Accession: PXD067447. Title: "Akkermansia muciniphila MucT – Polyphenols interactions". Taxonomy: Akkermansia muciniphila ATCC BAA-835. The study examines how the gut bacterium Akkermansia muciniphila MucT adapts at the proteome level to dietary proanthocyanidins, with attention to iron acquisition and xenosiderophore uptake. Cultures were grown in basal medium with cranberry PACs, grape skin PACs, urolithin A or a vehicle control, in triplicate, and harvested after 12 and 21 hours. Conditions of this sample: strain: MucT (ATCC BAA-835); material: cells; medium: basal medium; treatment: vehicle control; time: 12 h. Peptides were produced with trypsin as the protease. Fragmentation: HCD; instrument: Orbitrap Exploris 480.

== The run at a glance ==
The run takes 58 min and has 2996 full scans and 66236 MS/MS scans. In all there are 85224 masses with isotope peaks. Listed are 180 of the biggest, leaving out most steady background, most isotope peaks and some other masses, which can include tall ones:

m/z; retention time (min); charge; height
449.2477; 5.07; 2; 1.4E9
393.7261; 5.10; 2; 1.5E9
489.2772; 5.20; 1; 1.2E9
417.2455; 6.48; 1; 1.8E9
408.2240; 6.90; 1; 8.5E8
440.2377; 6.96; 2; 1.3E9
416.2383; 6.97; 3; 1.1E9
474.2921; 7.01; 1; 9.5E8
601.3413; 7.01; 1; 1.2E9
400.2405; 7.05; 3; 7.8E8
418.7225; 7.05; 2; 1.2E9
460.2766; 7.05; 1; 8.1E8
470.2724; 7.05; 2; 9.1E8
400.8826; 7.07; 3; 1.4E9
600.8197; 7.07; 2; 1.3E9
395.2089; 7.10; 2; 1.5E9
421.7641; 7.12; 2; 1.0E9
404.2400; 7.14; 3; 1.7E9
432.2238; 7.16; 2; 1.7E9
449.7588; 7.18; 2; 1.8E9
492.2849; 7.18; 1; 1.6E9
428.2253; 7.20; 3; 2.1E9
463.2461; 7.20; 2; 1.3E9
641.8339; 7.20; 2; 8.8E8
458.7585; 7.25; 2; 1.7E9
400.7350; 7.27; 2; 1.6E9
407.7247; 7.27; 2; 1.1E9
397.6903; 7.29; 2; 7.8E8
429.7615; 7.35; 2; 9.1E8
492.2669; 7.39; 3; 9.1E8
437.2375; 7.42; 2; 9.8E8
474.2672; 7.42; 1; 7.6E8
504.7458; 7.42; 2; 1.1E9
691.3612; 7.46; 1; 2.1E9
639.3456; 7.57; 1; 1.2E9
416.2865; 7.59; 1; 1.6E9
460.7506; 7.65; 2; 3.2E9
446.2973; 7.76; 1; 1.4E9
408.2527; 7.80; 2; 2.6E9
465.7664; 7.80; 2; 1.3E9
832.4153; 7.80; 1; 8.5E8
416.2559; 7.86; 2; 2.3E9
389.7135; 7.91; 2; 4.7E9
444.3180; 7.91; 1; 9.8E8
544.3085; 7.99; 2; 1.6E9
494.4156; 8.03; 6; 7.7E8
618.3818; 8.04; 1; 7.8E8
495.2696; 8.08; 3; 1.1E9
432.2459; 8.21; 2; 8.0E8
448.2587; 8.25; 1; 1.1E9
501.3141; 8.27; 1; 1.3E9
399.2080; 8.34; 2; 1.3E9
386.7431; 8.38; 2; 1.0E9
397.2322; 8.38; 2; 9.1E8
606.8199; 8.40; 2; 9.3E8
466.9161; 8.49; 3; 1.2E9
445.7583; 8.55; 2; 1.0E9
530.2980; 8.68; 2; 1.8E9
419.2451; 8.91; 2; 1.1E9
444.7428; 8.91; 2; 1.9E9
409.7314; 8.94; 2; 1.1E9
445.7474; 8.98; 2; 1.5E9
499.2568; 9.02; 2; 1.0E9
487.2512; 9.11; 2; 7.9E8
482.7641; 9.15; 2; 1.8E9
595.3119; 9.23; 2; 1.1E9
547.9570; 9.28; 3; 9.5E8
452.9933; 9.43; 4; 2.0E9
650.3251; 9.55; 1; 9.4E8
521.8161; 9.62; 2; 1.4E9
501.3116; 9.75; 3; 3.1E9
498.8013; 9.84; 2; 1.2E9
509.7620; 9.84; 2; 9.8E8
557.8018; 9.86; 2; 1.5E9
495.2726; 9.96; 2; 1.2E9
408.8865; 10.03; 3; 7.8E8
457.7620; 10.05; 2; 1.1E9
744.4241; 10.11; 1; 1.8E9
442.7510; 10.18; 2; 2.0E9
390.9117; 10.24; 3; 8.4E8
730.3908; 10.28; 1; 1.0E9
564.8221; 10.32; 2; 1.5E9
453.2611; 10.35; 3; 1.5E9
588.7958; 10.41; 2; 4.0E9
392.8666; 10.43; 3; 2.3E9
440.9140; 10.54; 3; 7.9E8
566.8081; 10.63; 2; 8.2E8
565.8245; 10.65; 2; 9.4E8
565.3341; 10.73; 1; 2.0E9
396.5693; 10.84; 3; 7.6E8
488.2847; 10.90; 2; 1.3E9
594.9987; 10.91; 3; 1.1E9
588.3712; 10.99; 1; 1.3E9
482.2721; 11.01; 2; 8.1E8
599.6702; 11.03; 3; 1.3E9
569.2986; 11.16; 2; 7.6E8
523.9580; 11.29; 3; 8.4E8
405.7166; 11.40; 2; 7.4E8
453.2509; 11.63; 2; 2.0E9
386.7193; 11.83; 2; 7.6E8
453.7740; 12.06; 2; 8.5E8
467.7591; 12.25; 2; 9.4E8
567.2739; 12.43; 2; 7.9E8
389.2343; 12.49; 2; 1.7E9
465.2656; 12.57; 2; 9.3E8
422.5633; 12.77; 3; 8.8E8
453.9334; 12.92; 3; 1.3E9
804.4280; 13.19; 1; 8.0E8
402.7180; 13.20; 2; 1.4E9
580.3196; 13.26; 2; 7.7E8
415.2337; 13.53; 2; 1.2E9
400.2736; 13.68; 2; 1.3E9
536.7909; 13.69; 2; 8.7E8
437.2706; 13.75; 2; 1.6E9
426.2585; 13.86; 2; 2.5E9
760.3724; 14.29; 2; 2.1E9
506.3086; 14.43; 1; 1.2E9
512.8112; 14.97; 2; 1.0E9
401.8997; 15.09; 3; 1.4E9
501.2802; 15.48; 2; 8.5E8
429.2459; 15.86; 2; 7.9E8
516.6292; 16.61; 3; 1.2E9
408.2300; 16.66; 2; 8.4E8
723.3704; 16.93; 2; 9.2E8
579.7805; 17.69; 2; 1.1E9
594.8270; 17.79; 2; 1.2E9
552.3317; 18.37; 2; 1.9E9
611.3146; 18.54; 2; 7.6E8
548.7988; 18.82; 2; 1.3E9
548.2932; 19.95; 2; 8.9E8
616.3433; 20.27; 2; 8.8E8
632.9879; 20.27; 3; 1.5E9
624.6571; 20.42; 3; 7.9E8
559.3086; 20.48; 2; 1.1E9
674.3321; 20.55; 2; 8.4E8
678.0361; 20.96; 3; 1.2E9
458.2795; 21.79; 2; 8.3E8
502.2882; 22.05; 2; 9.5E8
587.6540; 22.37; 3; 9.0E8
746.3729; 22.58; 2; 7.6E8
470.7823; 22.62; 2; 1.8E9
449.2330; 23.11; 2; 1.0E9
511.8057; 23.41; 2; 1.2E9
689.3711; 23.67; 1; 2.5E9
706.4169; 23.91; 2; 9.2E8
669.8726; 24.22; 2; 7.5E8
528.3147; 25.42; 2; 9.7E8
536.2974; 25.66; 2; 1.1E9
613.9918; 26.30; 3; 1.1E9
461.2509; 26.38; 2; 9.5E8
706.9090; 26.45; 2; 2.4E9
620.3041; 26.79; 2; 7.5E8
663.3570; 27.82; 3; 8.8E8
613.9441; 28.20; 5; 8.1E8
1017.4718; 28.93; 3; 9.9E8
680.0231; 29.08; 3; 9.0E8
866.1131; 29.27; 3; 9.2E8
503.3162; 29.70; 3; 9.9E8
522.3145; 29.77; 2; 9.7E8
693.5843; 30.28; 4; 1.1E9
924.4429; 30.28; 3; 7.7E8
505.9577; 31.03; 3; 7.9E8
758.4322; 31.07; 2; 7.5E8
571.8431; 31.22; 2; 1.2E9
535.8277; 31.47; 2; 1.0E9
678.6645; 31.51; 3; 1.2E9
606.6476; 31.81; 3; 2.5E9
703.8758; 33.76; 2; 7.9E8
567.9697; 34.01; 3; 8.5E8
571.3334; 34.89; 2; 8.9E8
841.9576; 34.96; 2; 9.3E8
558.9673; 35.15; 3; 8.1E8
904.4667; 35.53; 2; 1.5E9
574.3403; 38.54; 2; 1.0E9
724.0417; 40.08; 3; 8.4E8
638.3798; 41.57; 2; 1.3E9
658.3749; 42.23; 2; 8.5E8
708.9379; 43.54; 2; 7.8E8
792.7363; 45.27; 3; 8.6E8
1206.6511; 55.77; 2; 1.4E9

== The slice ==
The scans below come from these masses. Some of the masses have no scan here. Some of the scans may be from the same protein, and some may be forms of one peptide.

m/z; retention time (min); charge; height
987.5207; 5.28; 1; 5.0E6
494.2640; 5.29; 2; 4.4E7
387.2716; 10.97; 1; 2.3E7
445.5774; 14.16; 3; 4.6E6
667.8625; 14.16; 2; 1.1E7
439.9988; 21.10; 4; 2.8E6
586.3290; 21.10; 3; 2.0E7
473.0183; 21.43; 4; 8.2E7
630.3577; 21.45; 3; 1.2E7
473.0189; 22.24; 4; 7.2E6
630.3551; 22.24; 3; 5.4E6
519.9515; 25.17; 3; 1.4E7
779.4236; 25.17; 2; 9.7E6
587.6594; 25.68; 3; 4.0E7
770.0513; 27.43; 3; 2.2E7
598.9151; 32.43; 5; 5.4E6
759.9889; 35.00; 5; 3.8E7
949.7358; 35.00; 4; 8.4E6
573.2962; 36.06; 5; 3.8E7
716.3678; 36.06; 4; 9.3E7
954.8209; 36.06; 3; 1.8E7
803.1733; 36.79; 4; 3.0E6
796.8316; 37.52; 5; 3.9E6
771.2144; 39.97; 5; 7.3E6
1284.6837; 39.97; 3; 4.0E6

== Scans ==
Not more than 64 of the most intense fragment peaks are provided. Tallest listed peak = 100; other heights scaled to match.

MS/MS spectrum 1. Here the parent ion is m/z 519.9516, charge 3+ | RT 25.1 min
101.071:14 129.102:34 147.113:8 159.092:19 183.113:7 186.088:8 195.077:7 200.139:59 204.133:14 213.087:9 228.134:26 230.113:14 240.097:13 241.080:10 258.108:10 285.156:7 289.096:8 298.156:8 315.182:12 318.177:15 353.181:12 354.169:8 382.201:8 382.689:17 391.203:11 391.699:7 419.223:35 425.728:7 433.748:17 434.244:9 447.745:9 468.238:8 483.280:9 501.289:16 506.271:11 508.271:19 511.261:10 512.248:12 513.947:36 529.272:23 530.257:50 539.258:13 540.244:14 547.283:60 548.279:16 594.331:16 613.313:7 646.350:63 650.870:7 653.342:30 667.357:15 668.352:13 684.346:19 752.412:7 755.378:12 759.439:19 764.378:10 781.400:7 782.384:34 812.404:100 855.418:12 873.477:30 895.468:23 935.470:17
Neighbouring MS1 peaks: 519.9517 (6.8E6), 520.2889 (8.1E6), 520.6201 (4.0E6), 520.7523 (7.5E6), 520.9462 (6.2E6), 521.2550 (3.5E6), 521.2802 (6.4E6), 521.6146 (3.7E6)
Peaks accounted for: [(147.113, "y1 +K"), (204.133, "y2 +G"), (318.177, "y3 +N"), (419.223, "y4 +T"), (547.283, "y5 +Q"), (646.350, "y6 +V"), (759.439, "y7 +I"), (873.477, "y8 +N"), (501.289, "y9²⁺ +K"), (594.331, "y10²⁺ +W"), (650.870, "y11²⁺ +I"), (258.108, "b2 +QE"), (129.102, "y1-H2O"), (529.272, "y5-H2O"), (530.257, "y5-NH3"), (240.097, "b2-H2O"), (241.080, "b2-NH3"), (353.181, "b3-H2O"), (354.169, "b3-NH3"), (539.258, "b4-H2O"), (540.244, "b4-NH3"), (667.357, "b5-H2O"), (781.400, "b6-H2O"), (782.384, "b6-NH3"), (391.203, "b6-H2O²⁺"), (895.468, "b7-NH3"), (447.745, "b7-H2O²⁺"), (101.071, "a1"), (230.113, "a2"), (513.947, "parent-H2O³⁺"), (200.139, "int NI-CO"), (228.134, "int NI"), (315.182, "int WK"), (159.092, "immonium W")]
Possible identities:
1. QEIWKNIVQTNGK | very high
Source protein: Uncharacterized protein (Amuc_1099, B2UR40)
Probable second peptide in the scan: ANCVFAPYR, 2+, precursor 520.75. Ions: b2 186.088, b3 289.096, y4 506.271, y5 653.342, y6 752.412, y7 855.418

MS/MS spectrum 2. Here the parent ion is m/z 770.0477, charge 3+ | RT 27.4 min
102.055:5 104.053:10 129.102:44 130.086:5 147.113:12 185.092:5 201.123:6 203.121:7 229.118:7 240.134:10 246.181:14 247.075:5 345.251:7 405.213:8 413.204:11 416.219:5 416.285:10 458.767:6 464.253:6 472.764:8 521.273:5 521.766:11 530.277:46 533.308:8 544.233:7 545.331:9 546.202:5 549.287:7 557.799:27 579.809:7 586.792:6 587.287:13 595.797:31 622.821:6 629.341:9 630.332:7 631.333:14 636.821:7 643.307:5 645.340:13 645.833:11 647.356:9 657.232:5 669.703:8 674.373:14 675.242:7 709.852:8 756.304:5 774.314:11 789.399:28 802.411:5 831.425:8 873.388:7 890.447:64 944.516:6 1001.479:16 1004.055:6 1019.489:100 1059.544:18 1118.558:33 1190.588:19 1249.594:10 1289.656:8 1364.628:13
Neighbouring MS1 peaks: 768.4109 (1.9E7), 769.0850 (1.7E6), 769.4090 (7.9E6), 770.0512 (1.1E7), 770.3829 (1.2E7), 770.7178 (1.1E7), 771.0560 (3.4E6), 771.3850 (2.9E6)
Peaks accounted for: [(147.113, "y1 +K"), (246.181, "y2 +V"), (345.251, "y3 +V"), (416.285, "y4 +A"), (545.331, "y5 +E"), (674.373, "y6 +E"), (789.399, "y7 +D"), (890.447, "y8 +T"), (1019.489, "y9 +E"), (1118.558, "y10 +V"), (1249.594, "y11 +M"), (1364.628, "y12 +D"), (405.213, "b3 +KEF"), (533.308, "b4 +K"), (647.356, "b5 +N"), (416.219, "b7²⁺ +PS"), (944.516, "b8 +L"), (472.764, "b8²⁺"), (1059.544, "b9 +D"), (530.277, "b9²⁺"), (1190.588, "b10 +M"), (595.797, "b10²⁺"), (1289.656, "b11 +V"), (709.852, "b12²⁺ +E"), (129.102, "y1-H2O"), (130.086, "y1-NH3"), (1001.479, "y9-H2O"), (240.134, "b2-H2O"), (629.341, "b5-H2O"), (464.253, "b8-NH3²⁺"), (521.273, "b9-H2O²⁺"), (521.766, "b9-NH3²⁺"), (586.792, "b10-H2O²⁺"), (587.287, "b10-NH3²⁺"), (636.821, "b11-NH3²⁺"), (185.092, "int PS"), (201.123, "int SL"), (229.118, "int LD"), (247.075, "int DM"), (413.204, "int PSLD"), (102.055, "immonium E"), (104.053, "immonium M")]
Possible identities:
1. KEFKNPSLDMVETDEEAVVK | high
Source protein: Uncharacterized protein (Amuc_1099, B2UR40)

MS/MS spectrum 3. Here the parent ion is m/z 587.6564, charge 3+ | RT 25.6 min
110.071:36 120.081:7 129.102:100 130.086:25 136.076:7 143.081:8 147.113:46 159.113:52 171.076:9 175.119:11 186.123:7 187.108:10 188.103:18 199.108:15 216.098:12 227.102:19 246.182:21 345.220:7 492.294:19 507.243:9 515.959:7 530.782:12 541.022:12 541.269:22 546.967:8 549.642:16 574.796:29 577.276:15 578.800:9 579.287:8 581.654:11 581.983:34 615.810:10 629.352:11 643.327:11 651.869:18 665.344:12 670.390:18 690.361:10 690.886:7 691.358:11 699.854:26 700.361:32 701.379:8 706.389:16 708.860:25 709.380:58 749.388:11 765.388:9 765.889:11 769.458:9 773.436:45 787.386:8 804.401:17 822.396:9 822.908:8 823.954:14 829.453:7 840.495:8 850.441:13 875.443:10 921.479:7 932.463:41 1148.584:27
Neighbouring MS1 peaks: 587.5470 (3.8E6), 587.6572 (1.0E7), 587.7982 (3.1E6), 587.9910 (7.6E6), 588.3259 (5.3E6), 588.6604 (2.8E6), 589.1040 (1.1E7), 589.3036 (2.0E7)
Peaks accounted for: [(147.113, "y1 +K"), (246.182, "y2 +V"), (651.869, "y11²⁺"), (773.436, "y13²⁺ +KD"), (515.959, "y13³⁺"), (823.954, "y14²⁺ +T"), (549.642, "y14³⁺"), (216.098, "b2 +NT"), (615.810, "b10²⁺"), (665.344, "b11²⁺ +V"), (708.860, "b12²⁺ +S"), (129.102, "y1-H2O"), (130.086, "y1-NH3"), (699.854, "b12-H2O²⁺"), (749.388, "b13-H2O²⁺"), (188.103, "a2"), (581.654, "parent-H2O³⁺"), (581.983, "parent-NH3³⁺"), (120.081, "immonium F"), (700.361, "b12-H2O²⁺ iso1")]
Possible identities:
1. NTKDEPRFELVSVVK | very high
Source protein: Uncharacterized protein (Amuc_1099, B2UR40)

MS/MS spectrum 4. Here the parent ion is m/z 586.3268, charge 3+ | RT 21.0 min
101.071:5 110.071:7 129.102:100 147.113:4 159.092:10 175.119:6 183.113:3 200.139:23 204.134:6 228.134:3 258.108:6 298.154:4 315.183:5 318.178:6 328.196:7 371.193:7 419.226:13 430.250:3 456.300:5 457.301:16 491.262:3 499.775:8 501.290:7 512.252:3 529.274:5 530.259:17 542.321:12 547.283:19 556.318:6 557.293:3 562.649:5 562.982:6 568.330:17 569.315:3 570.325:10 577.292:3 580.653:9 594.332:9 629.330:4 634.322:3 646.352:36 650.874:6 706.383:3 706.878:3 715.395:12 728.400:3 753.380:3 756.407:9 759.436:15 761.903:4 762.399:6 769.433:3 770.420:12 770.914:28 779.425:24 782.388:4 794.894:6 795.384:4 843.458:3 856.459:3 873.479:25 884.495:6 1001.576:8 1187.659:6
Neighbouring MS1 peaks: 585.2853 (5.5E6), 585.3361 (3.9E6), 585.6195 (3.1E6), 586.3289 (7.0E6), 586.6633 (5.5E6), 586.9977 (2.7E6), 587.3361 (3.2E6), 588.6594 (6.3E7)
Against scan 1, the neutral mass is about 199.13 Da heavier. Shared peaks include scan 1's y4, y5, y6, y7, y8, y9²⁺, y10²⁺ and y11²⁺.
Peaks accounted for: [(147.113, "y1 +K"), (204.134, "y2 +G"), (318.178, "y3 +N"), (419.226, "y4 +T"), (547.283, "y5 +Q"), (646.352, "y6 +V"), (759.436, "y7 +I"), (873.479, "y8 +N"), (1001.576, "y9 +K"), (501.290, "y9²⁺"), (1187.659, "y10 +W"), (594.332, "y10²⁺"), (650.874, "y11²⁺ +I"), (715.395, "y12²⁺ +E"), (779.425, "y13²⁺ +Q"), (562.649, "y14³⁺ +K"), (200.139, "b2 +AK"), (328.196, "b3 +Q"), (570.325, "b5 +EI"), (756.407, "b6 +W"), (884.495, "b7 +K"), (499.775, "b8²⁺ +N"), (556.318, "b9²⁺ +I"), (129.102, "y1-H2O"), (529.274, "y5-H2O"), (530.259, "y5-NH3"), (629.330, "y6-NH3"), (856.459, "y8-NH3"), (706.383, "y12-H2O²⁺"), (706.878, "y12-NH3²⁺"), (770.420, "y13-H2O²⁺"), (770.914, "y13-NH3²⁺"), (183.113, "b2-NH3"), (491.262, "b8-NH3²⁺"), (580.653, "parent-NH3³⁺"), (228.134, "int NI"), (258.108, "int QE"), (315.183, "int WK"), (371.193, "int QEI"), (101.071, "immonium Q"), (159.092, "immonium W"), (562.982, "y14³⁺ iso1")]
Possible identities:
1. AKQEIWKNIVQTNGK | very high
Source protein: Uncharacterized protein (Amuc_1099, B2UR40)

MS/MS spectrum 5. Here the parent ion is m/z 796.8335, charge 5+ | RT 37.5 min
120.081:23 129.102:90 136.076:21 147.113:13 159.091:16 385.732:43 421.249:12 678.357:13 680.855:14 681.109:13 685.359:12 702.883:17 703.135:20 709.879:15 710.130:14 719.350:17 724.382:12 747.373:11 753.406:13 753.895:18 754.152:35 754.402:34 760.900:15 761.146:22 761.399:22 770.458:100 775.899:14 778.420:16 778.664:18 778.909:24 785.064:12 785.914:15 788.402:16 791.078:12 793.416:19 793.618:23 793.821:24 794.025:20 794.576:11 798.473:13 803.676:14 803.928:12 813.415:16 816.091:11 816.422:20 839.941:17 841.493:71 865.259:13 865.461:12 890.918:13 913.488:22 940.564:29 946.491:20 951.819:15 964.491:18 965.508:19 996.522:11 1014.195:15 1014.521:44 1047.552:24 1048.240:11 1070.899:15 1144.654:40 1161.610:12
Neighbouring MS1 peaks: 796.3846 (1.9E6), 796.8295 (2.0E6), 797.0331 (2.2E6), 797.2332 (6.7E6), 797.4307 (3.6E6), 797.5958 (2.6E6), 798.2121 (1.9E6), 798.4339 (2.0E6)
Peaks accounted for: [(147.113, "y1 +K"), (770.458, "y6"), (385.732, "y6²⁺"), (841.493, "y7 +A"), (421.249, "y7²⁺"), (940.564, "y8 +V"), (1144.654, "y10 +GF"), (813.415, "b8"), (719.350, "b14²⁺"), (775.899, "b15²⁺ +L"), (839.941, "b16²⁺ +K"), (816.091, "b23³⁺"), (1014.195, "b28³⁺"), (1070.899, "b30³⁺ +VA"), (129.102, "y1-H2O"), (120.081, "immonium F"), (136.076, "immonium Y"), (159.091, "immonium W"), (816.422, "b23³⁺ iso1"), (1014.521, "b28³⁺ iso1")]
Possible identities:
1. KAAEVGQELSASHELKPIAQETQKYVGFVAPNLWIK | high
Source protein: Uncharacterized protein (Amuc_1099, B2UR40)

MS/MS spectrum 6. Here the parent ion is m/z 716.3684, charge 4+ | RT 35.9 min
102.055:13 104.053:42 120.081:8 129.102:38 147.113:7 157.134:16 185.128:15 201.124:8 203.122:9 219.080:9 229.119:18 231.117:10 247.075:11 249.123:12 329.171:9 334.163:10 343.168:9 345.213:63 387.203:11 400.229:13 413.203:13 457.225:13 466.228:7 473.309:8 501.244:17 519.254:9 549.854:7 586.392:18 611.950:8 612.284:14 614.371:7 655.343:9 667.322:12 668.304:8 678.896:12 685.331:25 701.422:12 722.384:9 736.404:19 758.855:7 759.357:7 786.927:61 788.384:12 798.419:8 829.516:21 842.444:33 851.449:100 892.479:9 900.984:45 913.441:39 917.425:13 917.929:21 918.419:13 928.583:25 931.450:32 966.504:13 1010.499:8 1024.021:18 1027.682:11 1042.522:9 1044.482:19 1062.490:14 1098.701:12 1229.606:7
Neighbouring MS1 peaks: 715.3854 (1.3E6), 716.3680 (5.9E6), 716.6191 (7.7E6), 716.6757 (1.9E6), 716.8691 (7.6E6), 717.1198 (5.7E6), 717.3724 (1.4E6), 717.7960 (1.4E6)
Peaks accounted for: [(147.113, "y1 +K"), (345.213, "y3 +PT"), (473.309, "y4 +K"), (586.392, "y5 +L"), (701.422, "y6 +D"), (829.516, "y7 +K"), (928.583, "y8 +V"), (1098.701, "y10 +AV"), (549.854, "y10²⁺"), (614.371, "y11²⁺ +E"), (678.896, "y12²⁺ +E"), (736.404, "y13²⁺ +D"), (786.927, "y14²⁺ +T"), (851.449, "y15²⁺ +E"), (900.984, "y16²⁺ +V"), (966.504, "y17²⁺ +M"), (1024.021, "y18²⁺ +D"), (1229.606, "y22²⁺"), (519.254, "b4"), (931.450, "b8"), (466.228, "b8²⁺"), (1062.490, "b9 +M"), (129.102, "y1-H2O"), (842.444, "y15-H2O²⁺"), (892.479, "y16-NH3²⁺"), (387.203, "b3-H2O"), (501.244, "b4-H2O"), (685.331, "b6-H2O"), (343.168, "b6-H2O²⁺"), (798.419, "b7-H2O"), (913.441, "b8-H2O"), (457.225, "b8-H2O²⁺"), (1044.482, "b9-H2O"), (102.055, "a1"), (249.123, "a2"), (201.124, "int SL"), (203.122, "int MV-CO"), (219.080, "int DM-CO"), (229.119, "int LD"), (231.117, "int MV"), (247.075, "int DM"), (413.203, "int PSLD"), (104.053, "immonium M"), (120.081, "immonium F")]
Possible identities:
1. EFKNPSLDMVETDEEAVVKDLKPTK | very high
Source protein: Uncharacterized protein (Amuc_1099, B2UR40)

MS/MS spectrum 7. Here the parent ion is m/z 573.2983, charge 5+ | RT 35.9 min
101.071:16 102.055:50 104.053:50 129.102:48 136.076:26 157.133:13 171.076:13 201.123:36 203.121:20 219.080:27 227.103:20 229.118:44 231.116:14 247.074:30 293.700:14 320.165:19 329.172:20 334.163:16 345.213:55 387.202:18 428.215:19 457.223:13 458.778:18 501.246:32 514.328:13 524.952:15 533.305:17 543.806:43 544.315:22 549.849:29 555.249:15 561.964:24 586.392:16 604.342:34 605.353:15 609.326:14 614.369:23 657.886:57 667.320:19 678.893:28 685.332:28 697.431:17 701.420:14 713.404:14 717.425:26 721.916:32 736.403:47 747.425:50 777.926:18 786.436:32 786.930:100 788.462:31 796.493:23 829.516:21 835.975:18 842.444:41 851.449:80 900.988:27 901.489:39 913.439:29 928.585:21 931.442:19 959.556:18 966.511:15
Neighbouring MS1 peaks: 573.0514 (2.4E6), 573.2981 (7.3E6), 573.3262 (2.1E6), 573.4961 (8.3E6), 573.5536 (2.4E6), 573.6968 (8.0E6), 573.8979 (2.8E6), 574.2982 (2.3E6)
The same neutral mass as scan 6, in a different charge state and at about the same time. Shared peaks include scan 6's y10²⁺, y11²⁺, y12²⁺, y13²⁺, y14²⁺, y15²⁺, y16²⁺ and y17²⁺.
Peaks accounted for: [(345.213, "y3 +PTK"), (586.392, "y5 +LK"), (293.700, "y5²⁺"), (701.420, "y6 +D"), (829.516, "y7 +K"), (928.585, "y8 +V"), (514.328, "y9²⁺ +V"), (549.849, "y10²⁺ +A"), (614.369, "y11²⁺ +E"), (678.893, "y12²⁺ +E"), (736.403, "y13²⁺ +D"), (786.930, "y14²⁺ +T"), (524.952, "y14³⁺"), (851.449, "y15²⁺ +E"), (900.988, "y16²⁺ +V"), (966.511, "y17²⁺ +M"), (931.442, "b8"), (129.102, "y1-H2O"), (777.926, "y14-H2O²⁺"), (842.444, "y15-H2O²⁺"), (387.202, "b3-H2O"), (501.246, "b4-H2O"), (685.332, "b6-H2O"), (913.439, "b8-H2O"), (457.223, "b8-H2O²⁺"), (102.055, "a1"), (201.123, "int SL"), (203.121, "int MV-CO"), (219.080, "int DM-CO"), (231.116, "int MV"), (247.074, "int DM"), (104.053, "immonium M"), (901.489, "y16²⁺ iso1")]
Possible identities:
1. EFKNPSLDMVETDEEAVVKDLKPTK | very high
Source protein: Uncharacterized protein (Amuc_1099, B2UR40)
Probable second peptide in the scan: DLQALASSLAR, 2+, precursor 572.82. Ions: b2 229.118, b4 428.215, y5 533.305, y6 604.342, y7 717.425, y8 788.462

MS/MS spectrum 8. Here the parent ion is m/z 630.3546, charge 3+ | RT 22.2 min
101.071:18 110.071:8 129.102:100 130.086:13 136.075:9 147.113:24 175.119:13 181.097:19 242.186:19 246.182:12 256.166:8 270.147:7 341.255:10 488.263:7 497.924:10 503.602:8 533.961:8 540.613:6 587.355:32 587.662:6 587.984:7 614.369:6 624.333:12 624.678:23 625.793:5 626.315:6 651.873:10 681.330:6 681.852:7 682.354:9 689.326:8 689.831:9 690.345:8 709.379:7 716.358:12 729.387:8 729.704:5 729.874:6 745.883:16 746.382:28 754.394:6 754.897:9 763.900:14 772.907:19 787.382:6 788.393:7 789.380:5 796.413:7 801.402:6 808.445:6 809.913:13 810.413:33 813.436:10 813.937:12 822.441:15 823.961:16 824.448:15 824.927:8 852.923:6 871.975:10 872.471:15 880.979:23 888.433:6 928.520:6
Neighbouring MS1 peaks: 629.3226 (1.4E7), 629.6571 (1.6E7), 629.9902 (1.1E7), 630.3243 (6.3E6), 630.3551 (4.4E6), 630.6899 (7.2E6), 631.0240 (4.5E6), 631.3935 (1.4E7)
Against scan 3, this peptide measures about 128.09 Da heavier. Recurring here: that scan's y1, y2, y11²⁺ and y14²⁺. Shifted by that mass, divided by the ion's charge: scan 3's b11²⁺ to 729.387 (b12²⁺ here), b12²⁺ to 772.907 (b13²⁺ here).
Peaks accounted for: [(147.113, "y1 +K"), (246.182, "y2 +V"), (587.355, "y10²⁺"), (651.873, "y11²⁺ +E"), (709.379, "y12²⁺ +D"), (823.961, "y14²⁺ +TK"), (880.979, "y15²⁺ +N"), (716.358, "b6"), (729.387, "b12²⁺"), (772.907, "b13²⁺ +S"), (822.441, "b14²⁺ +V"), (871.975, "b15²⁺ +V"), (129.102, "y1-H2O"), (130.086, "y1-NH3"), (872.471, "y15-NH3²⁺"), (763.900, "b13-H2O²⁺"), (813.436, "b14-H2O²⁺"), (813.937, "b14-NH3²⁺"), (624.678, "parent-NH3³⁺")]
Possible identities:
1. KNTKDEPRFELVSVVK | very high
Source protein: Uncharacterized protein (Amuc_1099, B2UR40)

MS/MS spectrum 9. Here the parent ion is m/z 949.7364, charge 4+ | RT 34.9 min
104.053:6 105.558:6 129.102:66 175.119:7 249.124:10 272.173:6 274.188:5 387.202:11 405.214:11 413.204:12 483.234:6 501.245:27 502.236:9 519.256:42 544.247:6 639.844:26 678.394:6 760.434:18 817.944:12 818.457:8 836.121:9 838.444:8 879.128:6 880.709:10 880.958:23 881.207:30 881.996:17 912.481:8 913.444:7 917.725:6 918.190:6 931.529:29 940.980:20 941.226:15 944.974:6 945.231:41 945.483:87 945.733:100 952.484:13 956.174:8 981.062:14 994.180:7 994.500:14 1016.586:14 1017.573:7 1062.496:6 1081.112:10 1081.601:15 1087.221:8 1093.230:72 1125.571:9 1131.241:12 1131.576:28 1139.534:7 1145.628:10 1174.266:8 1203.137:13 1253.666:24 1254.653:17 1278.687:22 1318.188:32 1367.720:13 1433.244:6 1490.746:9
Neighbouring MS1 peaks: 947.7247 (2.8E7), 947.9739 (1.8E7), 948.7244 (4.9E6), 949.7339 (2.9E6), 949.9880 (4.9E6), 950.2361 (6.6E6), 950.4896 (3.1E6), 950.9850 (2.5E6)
Relative to scan 7, this peptide measures about 933.46 Da heavier. Shifted by that mass, divided by the ion's charge: scan 7's y3 to 1278.687 (y11 here), y5²⁺ to 760.434 (y13²⁺ here), y9²⁺ to 981.062 (y17²⁺ here), y10²⁺ to 1016.586 (y18²⁺ here), y11²⁺ to 1081.112 (y19²⁺ here).
Peaks accounted for: [(175.119, "y1 +R"), (838.444, "y7"), (952.484, "y8 +N"), (1278.687, "y11 +PTK"), (639.844, "y11²⁺"), (760.434, "y13²⁺ +LK"), (817.944, "y14²⁺ +D"), (881.996, "y15²⁺ +K"), (931.529, "y16²⁺ +V"), (981.062, "y17²⁺ +V"), (1016.586, "y18²⁺ +A"), (1081.112, "y19²⁺ +E"), (1145.628, "y20²⁺ +E"), (1203.137, "y21²⁺ +D"), (1253.666, "y22²⁺ +T"), (836.121, "y22³⁺"), (1318.188, "y23²⁺ +E"), (879.128, "y23³⁺"), (1367.720, "y24²⁺ +V"), (1433.244, "y25²⁺ +M"), (1490.746, "y26²⁺ +D"), (994.180, "y26³⁺"), (1093.230, "y29³⁺ +PSL"), (1131.241, "y30³⁺ +N"), (880.709, "y31⁴⁺ +K"), (405.214, "b3 +EFK"), (519.256, "b4 +N"), (1062.496, "b9"), (387.202, "b3-H2O"), (501.245, "b4-H2O"), (502.236, "b4-NH3"), (913.444, "b8-H2O"), (249.124, "a2"), (945.231, "parent-H2O⁴⁺"), (945.483, "parent-NH3⁴⁺"), (413.204, "int PSLD"), (544.247, "int PSLDM"), (104.053, "immonium M"), (880.958, "y31⁴⁺ iso1"), (881.207, "y31⁴⁺ iso2"), (945.733, "parent-NH3⁴⁺ iso1"), (1131.576, "y30³⁺ iso1")]
Possible identities:
1. EFKNPSLDMVETDEEAVVKDLKPTKNGQTYTIR | very high
Source protein: Uncharacterized protein (Amuc_1099, B2UR40)

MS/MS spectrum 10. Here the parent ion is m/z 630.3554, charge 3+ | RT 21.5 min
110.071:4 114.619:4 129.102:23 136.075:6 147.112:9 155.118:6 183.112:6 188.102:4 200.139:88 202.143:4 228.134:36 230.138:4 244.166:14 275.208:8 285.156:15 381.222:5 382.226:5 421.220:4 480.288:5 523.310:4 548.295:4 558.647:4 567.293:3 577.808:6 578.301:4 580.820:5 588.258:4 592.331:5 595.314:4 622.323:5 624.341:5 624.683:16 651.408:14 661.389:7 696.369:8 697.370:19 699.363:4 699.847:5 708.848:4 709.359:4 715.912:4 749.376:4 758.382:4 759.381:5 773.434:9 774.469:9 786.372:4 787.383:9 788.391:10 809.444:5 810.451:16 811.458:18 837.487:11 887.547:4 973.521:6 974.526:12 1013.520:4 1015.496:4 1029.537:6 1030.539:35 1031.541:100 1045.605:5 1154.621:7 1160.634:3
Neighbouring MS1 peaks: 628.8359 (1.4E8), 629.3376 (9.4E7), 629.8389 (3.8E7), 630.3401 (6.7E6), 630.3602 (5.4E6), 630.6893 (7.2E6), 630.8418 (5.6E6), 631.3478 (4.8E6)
Relative to scan 3, the neutral mass is about 128.10 Da heavier. Recurring here: that scan's b12²⁺ and y1. Moved by the same mass, divided by the ion's charge: that scan's y11²⁺ to 715.912 (y12²⁺ here), y13²⁺ to 837.487 (y14²⁺ here).
Peaks accounted for: [(147.112, "y1 +K"), (275.208, "y2 +K"), (651.408, "y11²⁺"), (715.912, "y12²⁺ +E"), (773.434, "y13²⁺ +D"), (837.487, "y14²⁺ +K"), (588.258, "b5"), (421.220, "b7²⁺ +PR"), (708.848, "b12²⁺"), (758.382, "b13²⁺ +V"), (129.102, "y1-H2O"), (699.847, "b12-H2O²⁺"), (749.376, "b13-H2O²⁺"), (188.102, "a2"), (624.341, "parent-H2O³⁺"), (624.683, "parent-NH3³⁺")]
Possible identities:
1. NTKDEPRFELVSVVKK | very high
Source protein: Uncharacterized protein (Amuc_1099, B2UR40)
Probable second peptide in the scan: NIGYLTDVHPK, 2+, precursor 628.84. Ions: b2 228.134, y2 244.166, b3 285.156, y3 381.222, y4 480.288, y5 595.314, y6 696.369, y7 809.444, y9 1029.537

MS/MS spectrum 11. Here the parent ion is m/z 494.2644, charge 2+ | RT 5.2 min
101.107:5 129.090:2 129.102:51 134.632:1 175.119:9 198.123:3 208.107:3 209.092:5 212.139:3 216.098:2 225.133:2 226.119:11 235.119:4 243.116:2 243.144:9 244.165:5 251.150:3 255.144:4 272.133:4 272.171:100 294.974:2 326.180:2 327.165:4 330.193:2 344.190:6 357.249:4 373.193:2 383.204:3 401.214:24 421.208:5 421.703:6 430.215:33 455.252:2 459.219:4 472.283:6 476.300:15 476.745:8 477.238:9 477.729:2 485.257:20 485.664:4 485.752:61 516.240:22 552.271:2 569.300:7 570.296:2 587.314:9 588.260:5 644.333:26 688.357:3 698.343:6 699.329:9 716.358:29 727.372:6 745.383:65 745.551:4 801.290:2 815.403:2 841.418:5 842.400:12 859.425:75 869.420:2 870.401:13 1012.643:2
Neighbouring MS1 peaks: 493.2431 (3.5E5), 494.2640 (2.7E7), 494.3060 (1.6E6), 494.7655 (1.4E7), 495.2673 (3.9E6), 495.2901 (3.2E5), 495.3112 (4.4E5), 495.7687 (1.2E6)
Relative to scan 8, the neutral mass is about 901.53 Da lighter. Shared peaks include scan 8's b6. Shifted by that mass, divided by the ion's charge: that scan's y14²⁺ to 373.193 (y6²⁺ here), y15²⁺ to 430.215 (y7²⁺ here).
Peaks accounted for: [(175.119, "y1 +R"), (272.171, "y2 +P"), (401.214, "y3 +E"), (516.240, "y4 +D"), (644.333, "y5 +K"), (745.383, "y6 +T"), (373.193, "y6²⁺"), (859.425, "y7 +N"), (430.215, "y7²⁺"), (243.144, "b2 +KN"), (344.190, "b3 +T"), (472.283, "b4 +K"), (587.314, "b5 +D"), (716.358, "b6 +E"), (255.144, "y2-NH3"), (383.204, "y3-H2O"), (727.372, "y6-H2O"), (841.418, "y7-H2O"), (842.400, "y7-NH3"), (421.208, "y7-H2O²⁺"), (421.703, "y7-NH3²⁺"), (225.133, "b2-H2O"), (226.119, "b2-NH3"), (326.180, "b3-H2O"), (327.165, "b3-NH3"), (569.300, "b5-H2O"), (698.343, "b6-H2O"), (699.329, "b6-NH3"), (101.107, "a1"), (688.357, "a6"), (485.257, "parent-H2O²⁺"), (485.752, "parent-NH3²⁺"), (216.098, "int NT"), (459.219, "int NTKD")]
Possible identities:
1. KNTKDEPR | very high
Source protein: Uncharacterized protein (Amuc_1099, B2UR40)

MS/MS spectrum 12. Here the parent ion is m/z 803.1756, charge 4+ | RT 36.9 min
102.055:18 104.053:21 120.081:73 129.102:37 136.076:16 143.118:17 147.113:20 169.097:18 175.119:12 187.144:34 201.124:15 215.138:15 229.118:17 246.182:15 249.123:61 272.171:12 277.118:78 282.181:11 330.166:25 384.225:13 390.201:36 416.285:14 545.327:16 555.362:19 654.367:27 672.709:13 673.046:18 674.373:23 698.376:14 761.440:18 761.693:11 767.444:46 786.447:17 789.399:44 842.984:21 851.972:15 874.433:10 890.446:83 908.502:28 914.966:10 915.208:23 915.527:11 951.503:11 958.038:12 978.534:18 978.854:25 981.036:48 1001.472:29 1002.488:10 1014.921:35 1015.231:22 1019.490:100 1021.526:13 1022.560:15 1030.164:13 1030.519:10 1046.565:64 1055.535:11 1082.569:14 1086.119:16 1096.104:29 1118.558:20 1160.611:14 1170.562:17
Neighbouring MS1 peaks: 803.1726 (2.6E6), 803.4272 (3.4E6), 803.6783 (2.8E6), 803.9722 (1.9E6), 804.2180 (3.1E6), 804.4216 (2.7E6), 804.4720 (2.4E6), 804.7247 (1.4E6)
Relative to scan 2, this peptide measures about 901.55 Da heavier. Recurring here: that scan's y2, y4, y5, y6, y7, y8, y9 and y10. Shifted by that mass, divided by the ion's charge: that scan's b9²⁺ to 981.036 (b17²⁺ here), b10²⁺ to 1046.565 (b18²⁺ here), b12²⁺ to 1160.611 (b20²⁺ here).
Peaks accounted for: [(147.113, "y1 +K"), (246.182, "y2 +V"), (416.285, "y4 +AV"), (545.327, "y5 +E"), (674.373, "y6 +E"), (789.399, "y7 +D"), (890.446, "y8 +T"), (1019.490, "y9 +E"), (1118.558, "y10 +V"), (978.534, "y26³⁺"), (1021.526, "y27³⁺ +E"), (277.118, "b2 +FE"), (390.201, "b3 +L"), (981.036, "b17²⁺"), (654.367, "b17³⁺"), (1046.565, "b18²⁺ +M"), (1096.104, "b19²⁺ +V"), (1160.611, "b20²⁺ +E"), (129.102, "y1-H2O"), (1001.472, "y9-H2O"), (249.123, "a2"), (201.124, "int SL"), (229.118, "int LD"), (330.166, "int VET"), (102.055, "immonium E"), (104.053, "immonium M"), (120.081, "immonium F")]
Possible identities:
1. FELVSVVKKEFKNPSLDMVETDEEAVVK | high
Source protein: Uncharacterized protein (Amuc_1099, B2UR40)

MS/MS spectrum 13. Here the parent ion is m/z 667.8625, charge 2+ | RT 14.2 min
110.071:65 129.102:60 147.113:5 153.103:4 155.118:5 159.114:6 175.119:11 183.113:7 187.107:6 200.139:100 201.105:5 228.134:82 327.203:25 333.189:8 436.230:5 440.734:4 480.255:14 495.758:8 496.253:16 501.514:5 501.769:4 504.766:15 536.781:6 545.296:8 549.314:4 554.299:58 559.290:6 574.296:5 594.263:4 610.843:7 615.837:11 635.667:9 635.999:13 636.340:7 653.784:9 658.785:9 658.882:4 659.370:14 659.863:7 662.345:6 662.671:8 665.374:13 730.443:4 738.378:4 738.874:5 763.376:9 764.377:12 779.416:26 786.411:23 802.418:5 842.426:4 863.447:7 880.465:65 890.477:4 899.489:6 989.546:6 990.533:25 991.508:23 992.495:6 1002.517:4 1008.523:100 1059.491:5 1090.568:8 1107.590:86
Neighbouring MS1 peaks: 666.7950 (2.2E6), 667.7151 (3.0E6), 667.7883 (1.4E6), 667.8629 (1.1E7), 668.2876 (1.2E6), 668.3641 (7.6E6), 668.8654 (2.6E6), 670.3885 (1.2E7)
Peaks accounted for: [(175.119, "y1 +R"), (333.189, "y3 +GT"), (480.255, "y4 +F"), (665.374, "y6 +GK"), (779.416, "y7 +N"), (880.465, "y8 +T"), (440.734, "y8²⁺"), (1008.523, "y9 +Q"), (504.766, "y9²⁺"), (1107.590, "y10 +V"), (554.299, "y10²⁺"), (610.843, "y11²⁺ +I"), (228.134, "b2 +NI"), (327.203, "b3 +V"), (501.769, "b9²⁺"), (495.758, "y9-H2O²⁺"), (496.253, "y9-NH3²⁺"), (1090.568, "y10-NH3"), (545.296, "y10-H2O²⁺"), (200.139, "a2")]
Possible identities:
1. NIVQTNGKFGTR | very high
Source protein: Uncharacterized protein (Amuc_1099, B2UR40)

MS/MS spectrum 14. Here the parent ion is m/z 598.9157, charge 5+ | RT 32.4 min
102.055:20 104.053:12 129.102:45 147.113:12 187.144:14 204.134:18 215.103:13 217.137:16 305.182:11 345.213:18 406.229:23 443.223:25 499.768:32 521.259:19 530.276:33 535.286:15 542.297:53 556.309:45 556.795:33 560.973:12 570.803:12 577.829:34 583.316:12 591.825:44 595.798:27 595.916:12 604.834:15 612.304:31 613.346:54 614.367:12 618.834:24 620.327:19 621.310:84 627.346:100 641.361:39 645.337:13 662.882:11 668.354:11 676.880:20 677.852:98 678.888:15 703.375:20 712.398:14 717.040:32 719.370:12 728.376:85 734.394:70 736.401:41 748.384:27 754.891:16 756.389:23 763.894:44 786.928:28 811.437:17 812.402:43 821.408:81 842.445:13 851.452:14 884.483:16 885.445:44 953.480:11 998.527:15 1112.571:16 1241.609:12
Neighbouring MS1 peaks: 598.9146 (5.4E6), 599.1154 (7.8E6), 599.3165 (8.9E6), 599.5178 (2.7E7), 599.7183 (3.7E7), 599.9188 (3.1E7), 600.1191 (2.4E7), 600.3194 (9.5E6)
Relative to scan 7, the neutral mass is about 128.09 Da heavier. Recurring here: scan 7's y3, y11²⁺, y12²⁺, y13²⁺, y14²⁺ and y15²⁺.
Peaks accounted for: [(147.113, "y1 +K"), (345.213, "y3 +PT"), (614.367, "y11²⁺"), (678.888, "y12²⁺ +E"), (736.401, "y13²⁺ +D"), (786.928, "y14²⁺ +T"), (851.452, "y15²⁺ +E"), (530.276, "b9²⁺"), (595.798, "b10²⁺ +M"), (645.337, "b11²⁺ +V"), (129.102, "y1-H2O"), (842.445, "y15-H2O²⁺"), (102.055, "immonium E"), (104.053, "immonium M")]
Possible identities:
1. KEFKNPSLDMVETDEEAVVKDLKPTK | high
Source protein: Uncharacterized protein (Amuc_1099, B2UR40)
Probable second peptide in the scan: KGQEVVDKNIAAVDATLENLHQVDTTGK, 5+, precursor 599.52. Ions: y2 204.134, y3 305.182, y4 406.229, b4 443.223, y5 521.259, b5 542.297, y6 620.327, b6 641.361, y7 748.384, b7 756.389, b8 884.483, y8 885.445, b9 998.527, y10 1112.571, y11 1241.609

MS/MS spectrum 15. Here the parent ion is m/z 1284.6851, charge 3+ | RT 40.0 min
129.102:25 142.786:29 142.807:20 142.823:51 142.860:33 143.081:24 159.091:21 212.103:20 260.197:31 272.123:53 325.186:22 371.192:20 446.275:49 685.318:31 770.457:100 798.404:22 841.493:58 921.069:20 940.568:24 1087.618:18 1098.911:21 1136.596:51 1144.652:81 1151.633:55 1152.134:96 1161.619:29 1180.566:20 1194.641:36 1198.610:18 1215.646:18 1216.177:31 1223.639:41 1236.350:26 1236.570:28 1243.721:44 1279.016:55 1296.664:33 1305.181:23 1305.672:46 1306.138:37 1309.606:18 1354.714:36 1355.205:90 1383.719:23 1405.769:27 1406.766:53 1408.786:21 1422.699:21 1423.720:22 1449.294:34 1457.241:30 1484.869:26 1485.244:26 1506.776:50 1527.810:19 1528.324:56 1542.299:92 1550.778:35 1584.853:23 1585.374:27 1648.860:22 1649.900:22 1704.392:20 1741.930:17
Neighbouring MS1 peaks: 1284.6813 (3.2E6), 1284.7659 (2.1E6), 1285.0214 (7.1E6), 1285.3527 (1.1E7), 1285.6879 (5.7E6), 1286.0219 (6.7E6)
Relative to scan 5, this peptide measures about 128.10 Da lighter. Recurring here: scan 5's y6, y7, y8 and y10. Shifted by that mass: that scan's b8 to 685.318 (b7 here).
Peaks accounted for: [(260.197, "y2 +IK"), (446.275, "y3 +W"), (770.457, "y6 +PNL"), (841.493, "y7 +A"), (940.568, "y8 +V"), (1087.618, "y9 +F"), (1144.652, "y10 +G"), (1243.721, "y11 +V"), (1406.766, "y12 +Y"), (1151.633, "y20²⁺"), (1527.810, "y27²⁺"), (1648.860, "y29²⁺ +EL"), (143.081, "b2 +AA"), (272.123, "b3 +E"), (371.192, "b4 +V"), (685.318, "b7 +GQE"), (798.404, "b8 +L"), (1180.566, "b12"), (1309.606, "b13 +E"), (1422.699, "b14 +L"), (1550.778, "b15 +K"), (1223.639, "b23²⁺"), (1305.181, "b24²⁺ +Y"), (1354.714, "b25²⁺ +V"), (129.102, "y1-H2O"), (1704.392, "y30-NH3²⁺"), (1296.664, "b24-NH3²⁺"), (1279.016, "parent-NH3³⁺"), (212.103, "int PN"), (325.186, "int PNL"), (159.091, "immonium W"), (1152.134, "y20²⁺ iso1"), (1305.672, "b24²⁺ iso1"), (1355.205, "b25²⁺ iso1"), (1528.324, "y27²⁺ iso1")]
Possible identities:
1. AAEVGQELSASHELKPIAQETQKYVGFVAPNLWIK | very high
Source protein: Uncharacterized protein (Amuc_1099, B2UR40)

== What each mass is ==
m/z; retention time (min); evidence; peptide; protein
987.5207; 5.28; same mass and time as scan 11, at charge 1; KNTKDEPR; Uncharacterized protein (B2UR40)
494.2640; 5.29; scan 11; KNTKDEPR; Uncharacterized protein (B2UR40)
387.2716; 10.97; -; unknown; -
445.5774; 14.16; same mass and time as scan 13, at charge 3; NIVQTNGKFGTR; Uncharacterized protein (B2UR40)
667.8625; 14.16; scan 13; NIVQTNGKFGTR; Uncharacterized protein (B2UR40)
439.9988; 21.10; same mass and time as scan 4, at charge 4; AKQEIWKNIVQTNGK; Uncharacterized protein (B2UR40)
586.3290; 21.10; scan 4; AKQEIWKNIVQTNGK; Uncharacterized protein (B2UR40)
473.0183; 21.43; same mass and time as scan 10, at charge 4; NTKDEPRFELVSVVKK; Uncharacterized protein (B2UR40)
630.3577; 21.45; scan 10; NTKDEPRFELVSVVKK; Uncharacterized protein (B2UR40)
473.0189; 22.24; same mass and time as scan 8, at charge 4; KNTKDEPRFELVSVVK; Uncharacterized protein (B2UR40)
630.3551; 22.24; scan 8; KNTKDEPRFELVSVVK; Uncharacterized protein (B2UR40)
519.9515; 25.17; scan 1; QEIWKNIVQTNGK; Uncharacterized protein (B2UR40)
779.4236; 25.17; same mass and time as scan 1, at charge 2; QEIWKNIVQTNGK; Uncharacterized protein (B2UR40)
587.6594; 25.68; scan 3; NTKDEPRFELVSVVK; Uncharacterized protein (B2UR40)
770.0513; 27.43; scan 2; KEFKNPSLDMVETDEEAVVK; Uncharacterized protein (B2UR40)
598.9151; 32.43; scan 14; KEFKNPSLDMVETDEEAVVKDLKPTK; Uncharacterized protein (B2UR40)
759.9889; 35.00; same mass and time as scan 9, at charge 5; EFKNPSLDMVETDEEAVVKDLKPTKNGQTYTIR; Uncharacterized protein (B2UR40)
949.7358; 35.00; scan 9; EFKNPSLDMVETDEEAVVKDLKPTKNGQTYTIR; Uncharacterized protein (B2UR40)
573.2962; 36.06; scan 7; EFKNPSLDMVETDEEAVVKDLKPTK; Uncharacterized protein (B2UR40)
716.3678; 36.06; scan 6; EFKNPSLDMVETDEEAVVKDLKPTK; Uncharacterized protein (B2UR40)
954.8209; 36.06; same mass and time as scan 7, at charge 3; EFKNPSLDMVETDEEAVVKDLKPTK; Uncharacterized protein (B2UR40)
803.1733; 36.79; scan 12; FELVSVVKKEFKNPSLDMVETDEEAVVK; Uncharacterized protein (B2UR40)
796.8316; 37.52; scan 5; KAAEVGQELSASHELKPIAQETQKYVGFVAPNLWIK; Uncharacterized protein (B2UR40)
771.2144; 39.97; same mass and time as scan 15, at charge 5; AAEVGQELSASHELKPIAQETQKYVGFVAPNLWIK; Uncharacterized protein (B2UR40)
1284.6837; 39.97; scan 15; AAEVGQELSASHELKPIAQETQKYVGFVAPNLWIK; Uncharacterized protein (B2UR40)

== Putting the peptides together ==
- Scans 1, 2, 3, 4, 5, 6, 7, 8, 9, 10, 11, 12, 13, 14 and 15: 14 peptides of Uncharacterized protein (Amuc_1099, B2UR40). These scans cover residues 56-91 and 194-262 of its 337 residues.